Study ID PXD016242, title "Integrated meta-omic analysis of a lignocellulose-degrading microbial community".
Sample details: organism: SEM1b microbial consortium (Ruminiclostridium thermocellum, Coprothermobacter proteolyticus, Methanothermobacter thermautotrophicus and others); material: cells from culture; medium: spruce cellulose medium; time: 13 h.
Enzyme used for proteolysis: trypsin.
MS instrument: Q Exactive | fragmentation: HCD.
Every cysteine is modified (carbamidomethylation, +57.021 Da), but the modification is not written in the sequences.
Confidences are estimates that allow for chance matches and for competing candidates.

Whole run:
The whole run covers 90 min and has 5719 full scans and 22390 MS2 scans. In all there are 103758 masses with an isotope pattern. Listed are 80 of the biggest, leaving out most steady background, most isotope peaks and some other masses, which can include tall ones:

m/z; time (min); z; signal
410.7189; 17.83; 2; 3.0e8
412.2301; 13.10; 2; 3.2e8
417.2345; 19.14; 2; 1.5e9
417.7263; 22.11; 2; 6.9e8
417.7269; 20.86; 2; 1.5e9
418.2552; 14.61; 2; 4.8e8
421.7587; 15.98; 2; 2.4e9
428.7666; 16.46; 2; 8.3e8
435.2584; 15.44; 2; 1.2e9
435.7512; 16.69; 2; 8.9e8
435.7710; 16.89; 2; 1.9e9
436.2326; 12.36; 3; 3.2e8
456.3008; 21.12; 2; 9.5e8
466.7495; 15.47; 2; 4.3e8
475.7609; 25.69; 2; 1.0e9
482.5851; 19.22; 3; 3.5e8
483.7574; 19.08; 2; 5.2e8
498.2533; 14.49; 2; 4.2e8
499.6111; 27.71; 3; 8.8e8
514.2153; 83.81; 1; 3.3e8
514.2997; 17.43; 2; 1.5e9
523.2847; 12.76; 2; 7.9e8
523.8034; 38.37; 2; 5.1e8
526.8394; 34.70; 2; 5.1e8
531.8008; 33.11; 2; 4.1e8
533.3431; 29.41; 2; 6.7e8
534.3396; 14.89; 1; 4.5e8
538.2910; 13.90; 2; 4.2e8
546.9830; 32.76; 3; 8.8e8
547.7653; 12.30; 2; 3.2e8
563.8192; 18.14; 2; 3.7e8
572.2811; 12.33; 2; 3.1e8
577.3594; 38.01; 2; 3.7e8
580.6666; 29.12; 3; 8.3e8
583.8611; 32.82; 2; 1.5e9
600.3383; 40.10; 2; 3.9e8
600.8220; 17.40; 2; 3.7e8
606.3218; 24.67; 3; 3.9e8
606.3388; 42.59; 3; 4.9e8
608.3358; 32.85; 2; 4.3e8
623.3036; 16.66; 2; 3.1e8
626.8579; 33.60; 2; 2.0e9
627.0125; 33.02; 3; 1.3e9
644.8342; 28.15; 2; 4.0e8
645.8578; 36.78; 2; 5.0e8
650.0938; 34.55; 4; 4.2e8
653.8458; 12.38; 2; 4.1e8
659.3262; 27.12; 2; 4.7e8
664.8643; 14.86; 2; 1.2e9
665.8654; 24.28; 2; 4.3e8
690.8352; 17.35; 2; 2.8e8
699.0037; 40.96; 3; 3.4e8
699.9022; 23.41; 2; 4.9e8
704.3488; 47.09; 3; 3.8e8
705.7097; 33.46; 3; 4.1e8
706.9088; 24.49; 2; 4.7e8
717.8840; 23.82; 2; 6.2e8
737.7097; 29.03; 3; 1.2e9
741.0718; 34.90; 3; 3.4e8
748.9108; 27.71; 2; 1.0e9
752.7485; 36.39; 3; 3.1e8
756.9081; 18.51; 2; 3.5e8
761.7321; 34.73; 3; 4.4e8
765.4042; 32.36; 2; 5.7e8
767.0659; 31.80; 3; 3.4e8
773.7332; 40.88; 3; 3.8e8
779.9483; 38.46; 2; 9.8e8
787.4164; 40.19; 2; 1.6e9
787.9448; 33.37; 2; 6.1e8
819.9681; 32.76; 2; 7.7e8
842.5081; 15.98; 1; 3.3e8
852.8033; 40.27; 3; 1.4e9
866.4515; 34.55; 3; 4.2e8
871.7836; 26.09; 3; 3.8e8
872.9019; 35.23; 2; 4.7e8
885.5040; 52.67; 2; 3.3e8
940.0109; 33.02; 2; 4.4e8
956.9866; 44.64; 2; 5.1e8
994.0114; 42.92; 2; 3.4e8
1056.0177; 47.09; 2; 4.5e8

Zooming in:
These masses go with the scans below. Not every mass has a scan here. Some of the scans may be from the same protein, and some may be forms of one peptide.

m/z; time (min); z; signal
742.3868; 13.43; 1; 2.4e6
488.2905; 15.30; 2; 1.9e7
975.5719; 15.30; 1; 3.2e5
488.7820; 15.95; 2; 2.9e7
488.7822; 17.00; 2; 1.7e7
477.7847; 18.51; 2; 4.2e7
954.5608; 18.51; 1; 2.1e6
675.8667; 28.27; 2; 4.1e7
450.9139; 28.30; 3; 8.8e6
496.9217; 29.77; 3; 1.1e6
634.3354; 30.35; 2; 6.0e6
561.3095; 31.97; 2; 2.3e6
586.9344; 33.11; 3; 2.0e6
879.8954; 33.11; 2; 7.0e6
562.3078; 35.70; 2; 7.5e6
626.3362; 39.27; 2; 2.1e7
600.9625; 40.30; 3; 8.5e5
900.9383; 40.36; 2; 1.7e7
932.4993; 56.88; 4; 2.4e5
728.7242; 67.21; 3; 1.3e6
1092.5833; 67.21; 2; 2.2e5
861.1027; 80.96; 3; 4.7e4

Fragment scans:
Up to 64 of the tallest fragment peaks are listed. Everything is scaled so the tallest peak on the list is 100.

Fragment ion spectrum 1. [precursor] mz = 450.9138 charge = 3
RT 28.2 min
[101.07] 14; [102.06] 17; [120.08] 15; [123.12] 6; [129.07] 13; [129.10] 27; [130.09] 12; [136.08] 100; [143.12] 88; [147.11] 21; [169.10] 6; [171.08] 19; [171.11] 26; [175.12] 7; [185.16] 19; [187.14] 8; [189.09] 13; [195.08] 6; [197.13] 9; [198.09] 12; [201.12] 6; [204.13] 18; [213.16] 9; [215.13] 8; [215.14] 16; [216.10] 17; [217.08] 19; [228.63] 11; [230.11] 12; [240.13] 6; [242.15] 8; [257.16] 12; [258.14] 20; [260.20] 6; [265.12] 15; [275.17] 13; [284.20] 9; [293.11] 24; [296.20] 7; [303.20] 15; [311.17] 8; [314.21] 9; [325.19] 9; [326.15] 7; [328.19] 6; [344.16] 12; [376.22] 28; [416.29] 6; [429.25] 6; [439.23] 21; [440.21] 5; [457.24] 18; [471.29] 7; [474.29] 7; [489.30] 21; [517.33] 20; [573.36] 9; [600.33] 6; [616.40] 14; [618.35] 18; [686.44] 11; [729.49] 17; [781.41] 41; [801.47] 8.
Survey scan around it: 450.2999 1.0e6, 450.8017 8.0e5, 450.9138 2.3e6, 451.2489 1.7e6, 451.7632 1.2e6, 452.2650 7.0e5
Match: AGINTIYELTQK (prob. 99%)
Protein: DNA-directed RNA polymerase subunit alpha (rpoA, F4LSW3, Tepidanaerobacter acetatoxydans)
Annotated peaks: immonium Y 136.08, y6 781.41, y3 376.22, y1-H2O 129.10, y1 147.11, b5-H2O 439.23, y4 489.30, y2-NH3 258.14, b5 457.24, y5 618.35, immonium E 102.06, a2 101.07, y2 275.17, b2 129.07, y1-NH3 130.09, y2-H2O 257.16, b3 242.15, y4-H2O 471.29, y5-H2O 600.33, a5 429.25, b5-NH3 440.21

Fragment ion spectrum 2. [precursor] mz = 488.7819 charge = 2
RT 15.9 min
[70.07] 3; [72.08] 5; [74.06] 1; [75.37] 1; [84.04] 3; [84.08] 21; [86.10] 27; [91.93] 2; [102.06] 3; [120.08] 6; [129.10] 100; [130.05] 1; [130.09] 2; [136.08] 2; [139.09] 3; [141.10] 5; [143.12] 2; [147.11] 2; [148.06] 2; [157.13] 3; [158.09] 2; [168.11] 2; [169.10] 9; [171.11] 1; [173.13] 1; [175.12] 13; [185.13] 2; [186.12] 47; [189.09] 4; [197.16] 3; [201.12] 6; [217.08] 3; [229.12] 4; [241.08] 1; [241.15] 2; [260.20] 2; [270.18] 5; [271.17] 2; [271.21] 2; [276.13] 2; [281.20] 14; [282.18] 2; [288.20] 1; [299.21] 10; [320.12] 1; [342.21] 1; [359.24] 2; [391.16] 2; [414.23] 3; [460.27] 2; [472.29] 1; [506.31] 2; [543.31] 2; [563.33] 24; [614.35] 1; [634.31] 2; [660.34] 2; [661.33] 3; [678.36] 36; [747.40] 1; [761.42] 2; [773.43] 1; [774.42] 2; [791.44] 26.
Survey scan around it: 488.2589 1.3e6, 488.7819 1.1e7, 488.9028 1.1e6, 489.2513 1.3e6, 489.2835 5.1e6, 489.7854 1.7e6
Match: GKLN[Deamidated]GFALR (prob. 99%)
Protein: Glyceraldehyde-3-phosphate dehydrogenase (gapA, F4LQV2, Tepidanaerobacter acetatoxydans)
Annotated peaks: b2 186.12, y6 678.36, immonium L/I 86.10, y7 791.44, y5 563.33, immonium K-NH3 84.08, b3-H2O 281.20, y1 175.12, b3 299.21, b2-NH3 169.10, immonium F 120.08, int(LN[Deamidated]-CO) 201.12, int(LN[Deamidated]) 229.12, y6-NH3 661.33, int(AL-CO) 157.13, b4 414.23, a3 271.21, b3-NH3 282.18, b2-H2O 168.11, int(AL) 185.13, y1-NH3 158.09, int(GFA) 276.13, y2-NH3 271.17, int(N[Deamidated]GFA) 391.16, y4 506.31, y8^2 460.27, y7-NH3 774.42, y3 359.24, y3-NH3 342.21, int(N[Deamidated]GF) 320.12, y2 288.20

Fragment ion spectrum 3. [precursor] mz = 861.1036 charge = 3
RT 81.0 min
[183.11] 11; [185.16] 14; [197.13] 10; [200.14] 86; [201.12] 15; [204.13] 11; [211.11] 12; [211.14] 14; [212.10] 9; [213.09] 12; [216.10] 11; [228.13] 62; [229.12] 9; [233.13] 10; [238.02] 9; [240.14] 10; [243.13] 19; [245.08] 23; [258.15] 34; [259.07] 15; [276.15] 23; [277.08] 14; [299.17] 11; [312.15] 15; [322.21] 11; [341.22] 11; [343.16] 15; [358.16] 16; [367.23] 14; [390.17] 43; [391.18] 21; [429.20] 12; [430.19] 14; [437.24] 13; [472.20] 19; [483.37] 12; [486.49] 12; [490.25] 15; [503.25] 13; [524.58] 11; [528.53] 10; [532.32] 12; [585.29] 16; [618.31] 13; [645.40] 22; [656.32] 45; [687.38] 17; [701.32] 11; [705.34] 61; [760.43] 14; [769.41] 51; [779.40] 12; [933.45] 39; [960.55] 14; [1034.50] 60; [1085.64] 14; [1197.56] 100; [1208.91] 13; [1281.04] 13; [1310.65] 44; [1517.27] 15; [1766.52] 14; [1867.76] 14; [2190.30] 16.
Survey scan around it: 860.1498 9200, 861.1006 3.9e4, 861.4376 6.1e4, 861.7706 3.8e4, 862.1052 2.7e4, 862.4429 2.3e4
Match: NLDEIAIIEM[Oxidation]LIYTDLSQVDEK (prob. 99%)
Protein: SLH domain-containing protein (Cthe_1192, A3DEP5, Acetivibrio thermocellus)
Annotated peaks: y10 1197.56, a2 200.14, b2 228.13, y6 705.34, y9 1034.50, b7 769.41, b6 656.32, y11 1310.65, int(IEM[Oxidation]) 390.17, y8 933.45, y2-H2O 258.15, int(DE) 245.08, y2 276.15, y3 391.18, b4 472.20, int(EI) 243.13, b5 585.29, int(LDE) 358.16, int(LS) 201.12, int(EM[Oxidation]-H2O) 259.07, b3 343.16, y4 490.25, int(SQVD) 430.19, int(EM[Oxidation]) 277.08, int(IIEM[Oxidation]) 503.25, y5 618.31, int(DEIA) 429.20, b2-NH3 211.11, int(SQ) 216.10, int(LS-H2O) 183.11, int(LD) 229.12

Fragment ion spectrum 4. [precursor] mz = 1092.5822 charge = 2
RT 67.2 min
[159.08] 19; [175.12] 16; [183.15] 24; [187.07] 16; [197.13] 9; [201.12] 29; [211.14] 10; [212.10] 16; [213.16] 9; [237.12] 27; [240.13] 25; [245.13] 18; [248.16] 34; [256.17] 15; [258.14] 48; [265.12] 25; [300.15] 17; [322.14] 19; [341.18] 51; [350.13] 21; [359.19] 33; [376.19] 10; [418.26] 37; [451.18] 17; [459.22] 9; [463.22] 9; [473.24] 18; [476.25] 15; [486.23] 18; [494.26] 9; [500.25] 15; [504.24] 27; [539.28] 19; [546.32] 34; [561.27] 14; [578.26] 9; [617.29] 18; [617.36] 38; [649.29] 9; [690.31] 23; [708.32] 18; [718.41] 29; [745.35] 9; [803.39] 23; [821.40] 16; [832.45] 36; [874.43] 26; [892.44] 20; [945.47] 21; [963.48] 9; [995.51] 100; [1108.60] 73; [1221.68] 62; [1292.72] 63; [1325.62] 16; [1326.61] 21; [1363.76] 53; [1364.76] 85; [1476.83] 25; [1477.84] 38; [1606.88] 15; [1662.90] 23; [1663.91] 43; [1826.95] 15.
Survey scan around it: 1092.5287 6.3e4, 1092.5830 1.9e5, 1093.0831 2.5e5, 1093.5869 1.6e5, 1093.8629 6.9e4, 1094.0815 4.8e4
Match: TGVTYGELAALIYNTAQAVTK (prob. 99%)
Protein: SLH domain-containing protein (Cthe_1192, A3DEP5, Acetivibrio thermocellus)
Annotated peaks: y9 995.51, y13+i 1364.76, y10 1108.60, y12 1292.72, y11 1221.68, y13 1363.76, b4-H2O 341.18, b3 258.14, y16+i 1663.91, y14+i 1477.84, y6 617.36, y4 418.26, y8 832.45, y5 546.32, y2 248.16, b4 359.19, int(VT) 201.12, y7 718.41, int(TY-CO) 237.12, b5-H2O 504.24, b9-H2O 874.43, int(TY) 265.12, y14 1476.83, b3-H2O 240.13, b7-H2O 690.31, y16 1662.90, b8-H2O 803.39, b10-H2O 945.47, int(YGE) 350.13, b9 892.44, int(TYG) 322.14, b2 159.08, b7 708.32, int(TYGE) 451.18, int(GEL) 300.15, int(GE) 187.07, b8 821.40, int(LAA) 256.17, b6-H2O 561.27, b10 963.48, int(YGEL) 463.22

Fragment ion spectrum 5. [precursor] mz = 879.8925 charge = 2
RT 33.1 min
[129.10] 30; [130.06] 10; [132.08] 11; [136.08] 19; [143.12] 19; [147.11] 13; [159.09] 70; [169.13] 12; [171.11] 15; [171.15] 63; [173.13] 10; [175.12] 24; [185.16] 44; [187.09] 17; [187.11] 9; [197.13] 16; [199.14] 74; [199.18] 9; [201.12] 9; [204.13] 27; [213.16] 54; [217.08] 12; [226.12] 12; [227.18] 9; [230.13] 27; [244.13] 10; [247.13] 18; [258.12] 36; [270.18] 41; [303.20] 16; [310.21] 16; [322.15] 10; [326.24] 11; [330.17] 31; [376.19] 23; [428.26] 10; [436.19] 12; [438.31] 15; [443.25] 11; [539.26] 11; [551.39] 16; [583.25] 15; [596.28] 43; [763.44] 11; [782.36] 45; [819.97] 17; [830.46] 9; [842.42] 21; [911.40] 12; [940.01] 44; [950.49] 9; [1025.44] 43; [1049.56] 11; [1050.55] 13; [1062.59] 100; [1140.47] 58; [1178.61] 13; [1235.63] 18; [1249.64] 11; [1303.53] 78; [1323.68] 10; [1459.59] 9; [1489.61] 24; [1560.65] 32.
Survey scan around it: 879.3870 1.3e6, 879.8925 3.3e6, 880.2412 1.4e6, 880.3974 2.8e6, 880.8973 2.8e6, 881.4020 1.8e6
Match: VVAWYDNEWGYSNR (prob. 90%)
Protein: Glyceraldehyde-3-phosphate dehydrogenase (gapA, F4LQV2, Tepidanaerobacter acetatoxydans)
Annotated peaks: y10 1303.53, b2 199.14, immonium W 159.09, a2 171.15, y9 1140.47, y6 782.36, y5 596.28, y8 1025.44, b3 270.18, int(AW) 258.12, y12 1560.65, int(AW-CO) 230.13, y1 175.12, y11 1489.61, y3 376.19, int(VA-CO) 143.12, immonium Y 136.08, int(VA) 171.11, y7 911.40, y4 539.26

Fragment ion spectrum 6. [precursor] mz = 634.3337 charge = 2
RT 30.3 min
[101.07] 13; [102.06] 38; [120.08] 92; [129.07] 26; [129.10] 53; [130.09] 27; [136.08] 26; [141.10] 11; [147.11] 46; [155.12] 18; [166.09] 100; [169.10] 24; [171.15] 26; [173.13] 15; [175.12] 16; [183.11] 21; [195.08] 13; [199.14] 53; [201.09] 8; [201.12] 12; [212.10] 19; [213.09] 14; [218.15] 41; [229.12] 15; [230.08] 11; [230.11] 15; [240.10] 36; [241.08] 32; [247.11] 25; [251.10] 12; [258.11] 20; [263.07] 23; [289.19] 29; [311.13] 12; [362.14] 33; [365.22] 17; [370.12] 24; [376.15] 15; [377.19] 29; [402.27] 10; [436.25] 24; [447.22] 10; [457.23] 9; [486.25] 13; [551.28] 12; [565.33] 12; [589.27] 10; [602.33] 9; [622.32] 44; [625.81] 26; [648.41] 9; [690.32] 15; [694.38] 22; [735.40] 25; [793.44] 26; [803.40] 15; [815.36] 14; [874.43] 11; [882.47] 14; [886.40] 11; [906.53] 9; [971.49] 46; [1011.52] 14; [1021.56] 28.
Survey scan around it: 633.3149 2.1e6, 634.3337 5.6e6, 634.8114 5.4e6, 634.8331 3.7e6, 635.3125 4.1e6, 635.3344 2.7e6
Match: VM[Oxidation]DLVEYIAAK (prob. 99%)
Protein: Glyceraldehyde-3-phosphate dehydrogenase (gapA, F4LQV2, Tepidanaerobacter acetatoxydans)
Annotated peaks: y1-H2O 129.10, y1 147.11, y2 218.15, immonium E 102.06, b3 362.14, y3 289.19, y9 1021.56, y1-NH3 130.09, immonium Y 136.08, y7 793.44, b2 247.11, y6 694.38, b2-CH4SO 183.11, int(M[Oxidation]DL) 376.15, y2-NH3 201.12, y5 565.33, y4 402.27, p-CH4SO^2 602.33, y8 906.53, int(DLVE) 457.23

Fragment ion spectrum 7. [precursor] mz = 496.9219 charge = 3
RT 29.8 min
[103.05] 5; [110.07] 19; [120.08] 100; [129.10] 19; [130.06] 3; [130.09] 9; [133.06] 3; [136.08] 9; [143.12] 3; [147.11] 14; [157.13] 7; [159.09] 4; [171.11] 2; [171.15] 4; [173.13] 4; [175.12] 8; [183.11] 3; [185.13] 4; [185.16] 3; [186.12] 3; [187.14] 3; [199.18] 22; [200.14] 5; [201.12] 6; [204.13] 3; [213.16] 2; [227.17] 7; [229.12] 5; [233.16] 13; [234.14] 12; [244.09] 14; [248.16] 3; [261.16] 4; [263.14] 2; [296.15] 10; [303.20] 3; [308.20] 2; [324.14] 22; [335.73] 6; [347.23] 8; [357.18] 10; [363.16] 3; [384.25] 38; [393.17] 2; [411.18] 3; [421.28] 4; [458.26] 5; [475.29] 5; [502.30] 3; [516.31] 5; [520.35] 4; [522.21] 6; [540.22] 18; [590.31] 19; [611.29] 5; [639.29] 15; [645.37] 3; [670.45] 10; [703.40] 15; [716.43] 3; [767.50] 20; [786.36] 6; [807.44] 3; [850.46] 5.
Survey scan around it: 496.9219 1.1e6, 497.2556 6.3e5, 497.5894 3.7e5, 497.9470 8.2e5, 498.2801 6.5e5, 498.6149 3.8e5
Match: HWSEVFIDQLSK (prob. 99%)
Protein: SLH domain-containing protein (Cthe_1192, A3DEP5, Acetivibrio thermocellus)
Annotated peaks: immonium F 120.08, b2 324.14, y5 590.31, immonium H 110.07, y1-H2O 129.10, b4 540.22, y6 703.40, b5 639.29, int(DQ) 244.09, y1 147.11, int(FI-CO) 233.16, y2 234.14, int(IDQ) 357.18, a2 296.15, y1-NH3 130.09, y3 347.23, int(LS) 201.12, b6 786.36, b4-H2O 522.21, y4 475.29, y4-NH3 458.26, a5 611.29, int(EV) 229.12, y7 850.46, int(FI) 261.16, int(LS-CO) 173.13, immonium W 159.09, b3 411.18, int(LS-H2O) 183.11, b3-H2O 393.17

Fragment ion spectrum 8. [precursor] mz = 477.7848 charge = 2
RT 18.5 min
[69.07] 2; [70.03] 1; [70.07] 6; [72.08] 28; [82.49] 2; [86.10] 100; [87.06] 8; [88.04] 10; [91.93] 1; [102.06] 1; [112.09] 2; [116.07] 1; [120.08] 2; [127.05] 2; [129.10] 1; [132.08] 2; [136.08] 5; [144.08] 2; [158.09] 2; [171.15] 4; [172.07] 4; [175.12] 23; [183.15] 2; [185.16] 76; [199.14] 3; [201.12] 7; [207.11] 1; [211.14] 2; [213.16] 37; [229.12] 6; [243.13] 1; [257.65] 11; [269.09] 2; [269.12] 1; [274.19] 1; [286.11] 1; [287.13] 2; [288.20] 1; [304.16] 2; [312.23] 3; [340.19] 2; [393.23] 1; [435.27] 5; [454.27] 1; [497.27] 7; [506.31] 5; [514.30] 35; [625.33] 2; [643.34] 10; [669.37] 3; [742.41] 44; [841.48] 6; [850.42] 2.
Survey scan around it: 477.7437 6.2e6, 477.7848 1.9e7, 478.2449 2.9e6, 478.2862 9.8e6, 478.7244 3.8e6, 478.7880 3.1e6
Match: IVVEPLER (prob. 99%)
Protein: DNA-directed RNA polymerase subunit alpha (rpoA, F4LSW3, Tepidanaerobacter acetatoxydans)
Annotated peaks: immonium L/I 86.10, a2 185.16, y6 742.41, b2 213.16, y4 514.30, immonium V 72.08, y1 175.12, y4^2 257.65, y5 643.34, int(VE-CO) 201.12, y4-NH3 497.27, immonium P 70.07, int(VE) 229.12, y7 841.48, int(VV-CO) 171.15, b3 312.23, int(VV) 199.14, y5-H2O 625.33, int(PL) 211.14, int(EPL) 340.19, int(PL-CO) 183.15, y2 304.16, y1-NH3 158.09, immonium R-NH3 112.09, y2-NH3 287.13, int(LE) 243.13, immonium E 102.06

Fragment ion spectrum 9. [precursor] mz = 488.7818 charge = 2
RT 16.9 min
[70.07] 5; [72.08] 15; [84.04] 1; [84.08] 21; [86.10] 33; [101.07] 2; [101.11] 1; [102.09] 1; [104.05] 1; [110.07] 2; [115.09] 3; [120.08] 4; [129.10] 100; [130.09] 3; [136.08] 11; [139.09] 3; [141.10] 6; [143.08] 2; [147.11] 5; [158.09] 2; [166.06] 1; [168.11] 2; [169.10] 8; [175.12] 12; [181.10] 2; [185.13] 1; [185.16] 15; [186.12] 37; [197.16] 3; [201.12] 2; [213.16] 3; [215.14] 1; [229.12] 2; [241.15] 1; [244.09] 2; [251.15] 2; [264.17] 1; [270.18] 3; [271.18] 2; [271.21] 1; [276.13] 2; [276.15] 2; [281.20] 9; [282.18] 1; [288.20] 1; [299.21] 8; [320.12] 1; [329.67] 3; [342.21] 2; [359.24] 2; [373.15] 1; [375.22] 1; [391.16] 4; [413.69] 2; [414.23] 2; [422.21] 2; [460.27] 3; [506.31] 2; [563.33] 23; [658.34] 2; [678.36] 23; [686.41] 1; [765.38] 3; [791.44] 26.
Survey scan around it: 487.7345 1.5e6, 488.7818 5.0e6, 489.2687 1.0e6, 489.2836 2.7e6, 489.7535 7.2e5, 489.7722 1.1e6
The same precursor as scan 2. Shared peaks include scan 2's y1, y2, y3, y4, y5, y6, y7 and y8^2.
Match: GKLN[Deamidated]GFALR (prob. 99%)
Protein: Glyceraldehyde-3-phosphate dehydrogenase (gapA, F4LQV2, Tepidanaerobacter acetatoxydans)
Annotated peaks: b2 186.12, immonium L/I 86.10, y7 791.44, y6 678.36, y5 563.33, immonium K-NH3 84.08, y1 175.12, b3-H2O 281.20, b2-NH3 169.10, b3 299.21, int(N[Deamidated]GFA) 391.16, immonium F 120.08, y8^2 460.27, y1-NH3 158.09, y3 359.24, y3-NH3 342.21, y2-NH3 271.18, b4 414.23, int(LN[Deamidated]-CO) 201.12, b2-H2O 168.11, int(LN[Deamidated]) 229.12, y4 506.31, int(GFA) 276.13, b3-NH3 282.18, int(N[Deamidated]GF) 320.12, y2 288.20, int(AL) 185.13, a3 271.21, immonium K 101.11

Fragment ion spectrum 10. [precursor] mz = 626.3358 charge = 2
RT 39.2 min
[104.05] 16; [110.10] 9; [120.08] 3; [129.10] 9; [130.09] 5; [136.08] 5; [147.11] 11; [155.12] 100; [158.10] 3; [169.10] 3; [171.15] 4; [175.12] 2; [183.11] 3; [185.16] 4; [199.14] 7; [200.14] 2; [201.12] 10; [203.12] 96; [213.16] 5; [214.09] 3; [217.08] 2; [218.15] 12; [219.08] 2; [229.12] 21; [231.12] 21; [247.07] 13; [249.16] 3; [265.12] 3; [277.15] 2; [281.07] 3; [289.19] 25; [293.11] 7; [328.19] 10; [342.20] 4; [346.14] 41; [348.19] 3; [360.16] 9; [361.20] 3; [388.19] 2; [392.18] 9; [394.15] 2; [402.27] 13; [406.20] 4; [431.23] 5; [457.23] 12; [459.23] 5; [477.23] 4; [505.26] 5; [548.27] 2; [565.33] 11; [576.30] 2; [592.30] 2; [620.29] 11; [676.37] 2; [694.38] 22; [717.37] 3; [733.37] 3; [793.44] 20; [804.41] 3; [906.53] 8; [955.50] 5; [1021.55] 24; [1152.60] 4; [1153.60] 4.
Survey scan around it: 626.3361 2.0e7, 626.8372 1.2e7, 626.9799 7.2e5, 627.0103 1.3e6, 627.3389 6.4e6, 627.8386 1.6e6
Relative to scan 6, this peptide measures about 16.00 Da lighter. The peaks in common include that scan's y2, y3, y4, y5, y6, y7, y8 and y9. Shifted by that mass: scan 6's b2 to 231.12, b3 to 346.14.
Match: VMDLVEYIAAK (prob. 99%)
Protein: Glyceraldehyde-3-phosphate dehydrogenase (gapA, F4LQV2, Tepidanaerobacter acetatoxydans)
Annotated peaks: a2 203.12, b3 346.14, y3 289.19, y9 1021.55, y6 694.38, b2 231.12, int(DL) 229.12, y7 793.44, immonium M 104.05, int(MD) 247.07, y4 402.27, y2 218.15, int(DLVE) 457.23, y1 147.11, y5 565.33, int(DLV) 328.19, y2-NH3 201.12, int(MDL) 360.16, int(VEY) 392.18, y1-H2O 129.10, y8 906.53, int(EY) 293.11, b4 459.23, a4 431.23, int(LV) 213.16, y1-NH3 130.09, immonium Y 136.08, int(LVEY) 505.26, y10+i 1153.60, int(EYI) 406.20, int(LV-CO) 185.16, y10 1152.60, int(EYIA) 477.23, int(LVE) 342.20, int(YIA) 348.19, int(YI-CO) 249.16, int(EY-CO) 265.12, int(MD-CO) 219.08, int(YI) 277.15, int(EYI-H2O) 388.19, y6-H2O 676.37, y2-H2O 200.14

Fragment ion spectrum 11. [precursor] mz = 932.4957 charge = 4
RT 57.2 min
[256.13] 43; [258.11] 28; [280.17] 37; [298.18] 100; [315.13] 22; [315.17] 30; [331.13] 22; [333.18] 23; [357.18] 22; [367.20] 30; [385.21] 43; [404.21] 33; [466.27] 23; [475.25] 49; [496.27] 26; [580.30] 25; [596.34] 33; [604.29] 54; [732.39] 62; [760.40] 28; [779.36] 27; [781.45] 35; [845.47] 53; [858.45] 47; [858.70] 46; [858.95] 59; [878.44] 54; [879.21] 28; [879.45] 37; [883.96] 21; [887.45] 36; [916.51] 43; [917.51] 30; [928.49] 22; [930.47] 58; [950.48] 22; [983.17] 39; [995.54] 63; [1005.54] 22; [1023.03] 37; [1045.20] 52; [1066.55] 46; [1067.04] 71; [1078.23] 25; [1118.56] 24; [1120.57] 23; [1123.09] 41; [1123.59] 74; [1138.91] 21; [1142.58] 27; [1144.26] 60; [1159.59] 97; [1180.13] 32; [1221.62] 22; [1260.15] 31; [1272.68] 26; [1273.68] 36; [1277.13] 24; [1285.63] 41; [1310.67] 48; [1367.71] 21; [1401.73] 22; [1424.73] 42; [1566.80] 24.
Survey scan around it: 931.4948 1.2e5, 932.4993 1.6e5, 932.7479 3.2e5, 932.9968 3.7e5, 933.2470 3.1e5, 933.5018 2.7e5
Match: VPTPTVSIVDLTCQLSKSATVEQINEALKQ[Deamidated]AAEGK (prob. 90%)
Protein: Glyceraldehyde-3-phosphate dehydrogenase (gapA, F4LQV2, Tepidanaerobacter acetatoxydans)
Annotated peaks: b3 298.18, y11 1159.59, y7 732.39, y6 604.29, y8 845.47, y5 475.25, y9 916.51, int(PTVS) 385.21, b3-H2O 280.17, y12+i 1273.68, y4 404.21, y3-H2O 315.17, int(AEG) 258.11, y11-NH3 1142.58, b5 496.27, y12 1272.68, y11^2 580.30, y29^2 1566.80, y3 333.18, int(VEQ) 357.18, int(NEA) 315.13

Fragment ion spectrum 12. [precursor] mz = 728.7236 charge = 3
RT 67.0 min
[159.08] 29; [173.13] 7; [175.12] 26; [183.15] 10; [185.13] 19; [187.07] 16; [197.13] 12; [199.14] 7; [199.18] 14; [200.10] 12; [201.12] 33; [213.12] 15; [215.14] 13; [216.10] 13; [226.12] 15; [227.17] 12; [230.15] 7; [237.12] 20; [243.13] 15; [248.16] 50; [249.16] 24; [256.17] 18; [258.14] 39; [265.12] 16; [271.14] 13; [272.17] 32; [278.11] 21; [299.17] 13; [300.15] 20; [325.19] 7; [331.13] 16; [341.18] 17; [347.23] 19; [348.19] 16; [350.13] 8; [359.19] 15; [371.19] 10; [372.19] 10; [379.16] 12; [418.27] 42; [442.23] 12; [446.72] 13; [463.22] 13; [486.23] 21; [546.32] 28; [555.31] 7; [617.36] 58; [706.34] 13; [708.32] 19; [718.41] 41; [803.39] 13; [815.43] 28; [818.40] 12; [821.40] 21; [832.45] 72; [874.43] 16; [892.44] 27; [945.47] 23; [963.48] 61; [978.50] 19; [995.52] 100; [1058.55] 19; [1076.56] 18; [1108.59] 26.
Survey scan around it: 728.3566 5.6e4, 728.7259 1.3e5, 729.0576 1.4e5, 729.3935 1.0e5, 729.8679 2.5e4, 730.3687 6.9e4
The same neutral mass as scan 4, at another charge and at about the same time. Shared peaks include scan 4's y2, y4, y5, y6, y7, y8, y9 and y10.
Match: TGVTYGELAALIYNTAQAVTK (prob. 99%)
Protein: SLH domain-containing protein (Cthe_1192, A3DEP5, Acetivibrio thermocellus)
Annotated peaks: y9 995.52, y8 832.45, b10 963.48, y6 617.36, y2 248.16, y4 418.27, y7 718.41, b3 258.14, y4-NH3^2 201.12, b2 159.08, y5 546.32, y8-NH3 815.43, b9 892.44, y10 1108.59, b10-H2O 945.47, int(YN) 278.11, b8 821.40, int(GEL) 300.15, int(TY-CO) 237.12, b11-H2O 1058.55, y3 347.23, b7 708.32, y9-NH3 978.50, int(LA) 185.13, b11 1076.56, int(LAA) 256.17, b4-H2O 341.18, int(GE) 187.07, b9-H2O 874.43, int(TY) 265.12, int(EL) 243.13, b4 359.19, int(LI-CO) 199.18, b8-H2O 803.39, int(NT) 216.10, int(AQA) 271.14, int(EL-CO) 215.14, int(YGEL) 463.22, int(QAV) 299.17, int(AQ) 200.10, int(LI) 227.17, int(YNT) 379.16, int(TAQA) 372.19, int(GELA) 371.19, int(YGE) 350.13, a3 230.15

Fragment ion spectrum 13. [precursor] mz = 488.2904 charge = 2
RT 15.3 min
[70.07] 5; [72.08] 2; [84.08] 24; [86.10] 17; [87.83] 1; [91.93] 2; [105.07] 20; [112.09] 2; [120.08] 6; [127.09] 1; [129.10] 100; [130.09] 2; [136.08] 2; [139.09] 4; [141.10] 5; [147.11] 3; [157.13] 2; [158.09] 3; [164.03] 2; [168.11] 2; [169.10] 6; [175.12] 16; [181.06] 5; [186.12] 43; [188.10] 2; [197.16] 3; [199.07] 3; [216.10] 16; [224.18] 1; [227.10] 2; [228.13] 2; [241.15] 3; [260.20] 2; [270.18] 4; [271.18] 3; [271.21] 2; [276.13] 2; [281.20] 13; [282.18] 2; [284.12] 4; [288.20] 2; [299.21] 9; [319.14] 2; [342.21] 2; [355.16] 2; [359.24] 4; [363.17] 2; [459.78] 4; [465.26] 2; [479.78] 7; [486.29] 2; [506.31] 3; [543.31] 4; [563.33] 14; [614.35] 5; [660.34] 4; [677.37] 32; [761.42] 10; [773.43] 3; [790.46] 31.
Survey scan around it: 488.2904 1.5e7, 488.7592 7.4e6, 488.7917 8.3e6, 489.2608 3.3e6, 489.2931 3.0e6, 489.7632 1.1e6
Compared with scan 9, this peptide measures about 0.98 Da lighter. Shared peaks include scan 9's b2, b3, y1, y2, y3, y4 and y5. Shifted by that mass, divided by the ion's charge: that scan's y6 to 677.37, y7 to 790.46, y8^2 to 459.78.
Match: GKLNGFALR (prob. 99%)
Protein: Glyceraldehyde-3-phosphate dehydrogenase (gapA, F4LQV2, Tepidanaerobacter acetatoxydans)
Annotated peaks: b2 186.12, y6 677.37, y7 790.46, immonium K-NH3 84.08, immonium L/I 86.10, y1 175.12, y5 563.33, b3-H2O 281.20, b3 299.21, p-NH3^2 479.78, b2-NH3 169.10, immonium F 120.08, y6-NH3 660.34, y3 359.24, y8^2 459.78, y1-NH3 158.09, y2-NH3 271.18, y4 506.31, y7-NH3 773.43, y2 288.20, int(NGF) 319.14, immonium R-NH3 112.09, b3-NH3 282.18, int(GFA) 276.13, b2-H2O 168.11, int(LN) 228.13, y3-NH3 342.21, a3 271.21
Probable second peptide in the scan: SQFAGPEIK (2+), giving y1 147.11, b2 216.10, y2 260.20, b3 363.17, y4 486.29, y5 543.31, y6 614.35, y7 761.42

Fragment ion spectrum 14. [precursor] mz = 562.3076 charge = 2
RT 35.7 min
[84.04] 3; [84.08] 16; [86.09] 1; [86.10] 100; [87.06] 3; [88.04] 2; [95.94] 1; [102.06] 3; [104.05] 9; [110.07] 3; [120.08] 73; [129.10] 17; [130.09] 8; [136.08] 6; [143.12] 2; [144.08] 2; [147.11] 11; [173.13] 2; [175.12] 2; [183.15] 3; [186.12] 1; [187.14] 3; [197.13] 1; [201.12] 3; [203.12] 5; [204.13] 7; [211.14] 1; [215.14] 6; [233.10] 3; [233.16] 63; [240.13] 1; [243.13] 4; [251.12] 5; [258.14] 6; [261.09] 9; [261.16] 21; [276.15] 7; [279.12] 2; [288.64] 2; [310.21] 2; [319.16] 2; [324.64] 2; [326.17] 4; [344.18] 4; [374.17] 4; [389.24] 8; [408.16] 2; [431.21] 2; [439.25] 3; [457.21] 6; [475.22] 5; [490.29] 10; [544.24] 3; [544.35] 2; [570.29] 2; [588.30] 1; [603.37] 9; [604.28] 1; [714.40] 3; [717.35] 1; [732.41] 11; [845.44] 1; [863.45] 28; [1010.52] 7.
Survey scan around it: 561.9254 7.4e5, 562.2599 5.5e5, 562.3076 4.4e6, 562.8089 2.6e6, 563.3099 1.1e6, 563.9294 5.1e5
Match: LFMELTLEK (prob. 99%)
Protein: DNA-directed RNA polymerase subunit alpha (rpoA, F4LSW3, Tepidanaerobacter acetatoxydans)
Annotated peaks: immonium L/I 86.10, immonium F 120.08, a2 233.16, y7 863.45, b2 261.16, y1-H2O 129.10, immonium K-NH3 84.08, y6 732.41, y1 147.11, y4 490.29, y5 603.37, int(ME) 261.09, immonium M 104.05, y1-NH3 130.09, y3 389.24, y8 1010.52, y2 276.15, y2-H2O 258.14, int(LT) 215.14, int(FM-CO) 251.12, int(MELT) 475.22, int(ELT-H2O) 326.17, int(MEL) 374.17, int(ELT) 344.18, int(EL) 243.13, int(LT-CO) 187.14, int(ME-CO) 233.10, immonium E-H2O 84.04, immonium E 102.06, y6-H2O 714.40, int(FM) 279.12, int(FME) 408.16, y7-H2O 845.44, int(LT-H2O) 197.13

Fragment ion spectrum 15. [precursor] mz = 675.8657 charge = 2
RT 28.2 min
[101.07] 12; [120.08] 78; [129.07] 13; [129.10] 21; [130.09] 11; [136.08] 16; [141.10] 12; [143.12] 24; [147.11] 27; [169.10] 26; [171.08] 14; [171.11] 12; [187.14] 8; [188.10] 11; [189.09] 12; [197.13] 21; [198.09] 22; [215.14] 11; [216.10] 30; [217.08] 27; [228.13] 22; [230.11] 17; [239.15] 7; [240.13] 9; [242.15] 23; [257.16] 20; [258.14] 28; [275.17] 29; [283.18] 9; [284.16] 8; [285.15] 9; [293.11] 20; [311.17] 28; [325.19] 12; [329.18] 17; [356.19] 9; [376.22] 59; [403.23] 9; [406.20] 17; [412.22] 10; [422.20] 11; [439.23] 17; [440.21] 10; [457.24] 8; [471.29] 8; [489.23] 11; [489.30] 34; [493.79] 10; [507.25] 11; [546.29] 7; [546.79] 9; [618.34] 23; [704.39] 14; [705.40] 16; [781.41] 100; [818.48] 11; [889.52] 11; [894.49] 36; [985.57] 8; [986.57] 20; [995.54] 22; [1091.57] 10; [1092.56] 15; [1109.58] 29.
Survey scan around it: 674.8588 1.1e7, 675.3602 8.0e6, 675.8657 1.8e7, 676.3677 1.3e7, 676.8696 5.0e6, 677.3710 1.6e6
The same neutral mass as scan 1, at another charge and at about the same time. Recurring here: scan 1's b3, b5, y1, y2, y3, y4, y5 and y6.
Match: AGINTIYELTQK (prob. 99%)
Protein: DNA-directed RNA polymerase subunit alpha (rpoA, F4LSW3, Tepidanaerobacter acetatoxydans)
Annotated peaks: y6 781.41, y3 376.22, y7 894.49, y4 489.30, int(NT) 216.10, y9 1109.58, y2 275.17, y2-NH3 258.14, int(INT-H2O) 311.17, y1 147.11, int(GI-CO) 143.12, b3 242.15, y5 618.34, int(IN) 228.13, y8 995.54, int(NT-H2O) 198.09, int(TI-H2O) 197.13, y1-H2O 129.10, int(YE) 293.11, y2-H2O 257.16, int(INT) 329.18, int(TQ) 230.11, int(IYE) 406.20, b5-H2O 439.23, immonium Y 136.08, y9-NH3 1092.56, b2 129.07, a2 101.07, int(GI) 171.11, int(TI) 215.14, y1-NH3 130.09, int(TIYE) 507.25, int(NT-CO) 188.10, b5-NH3 440.21, y9-H2O 1091.57, int(GIN) 285.15, y9-NH3^2 546.79, b4 356.19, b5 457.24, int(TI-CO) 187.14, y4-H2O 471.29, y9-H2O^2 546.29

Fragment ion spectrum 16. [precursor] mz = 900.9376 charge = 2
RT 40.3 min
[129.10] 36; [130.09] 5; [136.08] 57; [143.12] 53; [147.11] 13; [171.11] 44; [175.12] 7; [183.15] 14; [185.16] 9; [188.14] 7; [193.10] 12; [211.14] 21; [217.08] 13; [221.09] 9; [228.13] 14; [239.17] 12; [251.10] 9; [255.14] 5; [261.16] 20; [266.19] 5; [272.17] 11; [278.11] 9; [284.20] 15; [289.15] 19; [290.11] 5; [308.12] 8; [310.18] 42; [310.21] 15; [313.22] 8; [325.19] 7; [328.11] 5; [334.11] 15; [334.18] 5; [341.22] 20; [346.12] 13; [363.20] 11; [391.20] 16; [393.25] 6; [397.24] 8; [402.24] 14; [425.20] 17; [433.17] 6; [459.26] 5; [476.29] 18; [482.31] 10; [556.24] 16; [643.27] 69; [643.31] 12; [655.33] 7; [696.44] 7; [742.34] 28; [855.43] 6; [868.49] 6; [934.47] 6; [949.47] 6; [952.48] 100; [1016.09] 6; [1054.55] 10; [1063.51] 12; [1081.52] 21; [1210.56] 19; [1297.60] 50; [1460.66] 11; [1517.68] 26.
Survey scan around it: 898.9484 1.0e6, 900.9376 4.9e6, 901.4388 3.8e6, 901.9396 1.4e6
Match: GVLGYTEEPLVSM[Oxidation]DFK (prob. 98%)
Protein: Glyceraldehyde-3-phosphate dehydrogenase (gapA, F4LQV2, Tepidanaerobacter acetatoxydans)
Annotated peaks: y8 952.48, y5 643.27, immonium Y 136.08, a2 129.10, y6 742.34, y9 1081.52, y10 1210.56, y4 556.24, y3-H2O 391.20, int(PLV) 310.21, y1 147.11, y9-H2O 1063.51, int(PLVS) 397.24, y7 855.43, y8-H2O 934.47, int(LGY) 334.18, y1-NH3 130.09

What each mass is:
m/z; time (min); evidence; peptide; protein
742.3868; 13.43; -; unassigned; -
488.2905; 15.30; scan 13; GKLNGFALR; gapA
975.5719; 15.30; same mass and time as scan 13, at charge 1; GKLNGFALR; gapA
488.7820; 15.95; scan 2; GKLN[Deamidated]GFALR; gapA
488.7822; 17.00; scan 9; GKLN[Deamidated]GFALR; gapA
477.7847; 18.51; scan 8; IVVEPLER; rpoA
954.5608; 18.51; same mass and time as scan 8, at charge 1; IVVEPLER; rpoA
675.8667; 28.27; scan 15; AGINTIYELTQK; rpoA
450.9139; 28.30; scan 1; AGINTIYELTQK; rpoA
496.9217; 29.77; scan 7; HWSEVFIDQLSK; SLH domain-containing protein (A3DEP5)
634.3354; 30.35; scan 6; VM[Oxidation]DLVEYIAAK; gapA
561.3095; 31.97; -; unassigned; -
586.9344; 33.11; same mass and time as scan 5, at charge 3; VVAWYDNEWGYSNR; gapA
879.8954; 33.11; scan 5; VVAWYDNEWGYSNR; gapA
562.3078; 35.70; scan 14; LFMELTLEK; rpoA
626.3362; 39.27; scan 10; VMDLVEYIAAK; gapA
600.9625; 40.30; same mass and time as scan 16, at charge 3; GVLGYTEEPLVSM[Oxidation]DFK; gapA
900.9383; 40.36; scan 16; GVLGYTEEPLVSM[Oxidation]DFK; gapA
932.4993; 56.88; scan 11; VPTPTVSIVDLTCQLSKSATVEQINEALKQ[Deamidated]AAEGK; gapA
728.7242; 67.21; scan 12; TGVTYGELAALIYNTAQAVTK; SLH domain-containing protein (A3DEP5)
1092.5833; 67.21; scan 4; TGVTYGELAALIYNTAQAVTK; SLH domain-containing protein (A3DEP5)
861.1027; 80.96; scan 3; NLDEIAIIEM[Oxidation]LIYTDLSQVDEK; SLH domain-containing protein (A3DEP5)

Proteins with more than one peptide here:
- Scans 1, 8, 14 and 15: 3 peptides of DNA-directed RNA polymerase subunit alpha (rpoA, F4LSW3, Tepidanaerobacter acetatoxydans). These scans cover residues 23-30, 136-144 and 269-280 of its 315 residues.
- Scans 2, 5, 6, 9, 10, 11, 13 and 16: 5 peptides of Glyceraldehyde-3-phosphate dehydrogenase (gapA, F4LQV2, Tepidanaerobacter acetatoxydans). These scans cover residues 227-270, 273-288 and 311-335 of its 337 residues.
- Scans 3, 4, 7 and 12: 3 peptides of SLH domain-containing protein (Cthe_1192, A3DEP5, Acetivibrio thermocellus). These scans cover residues 49-60, 121-142 and 168-188 of its 343 residues.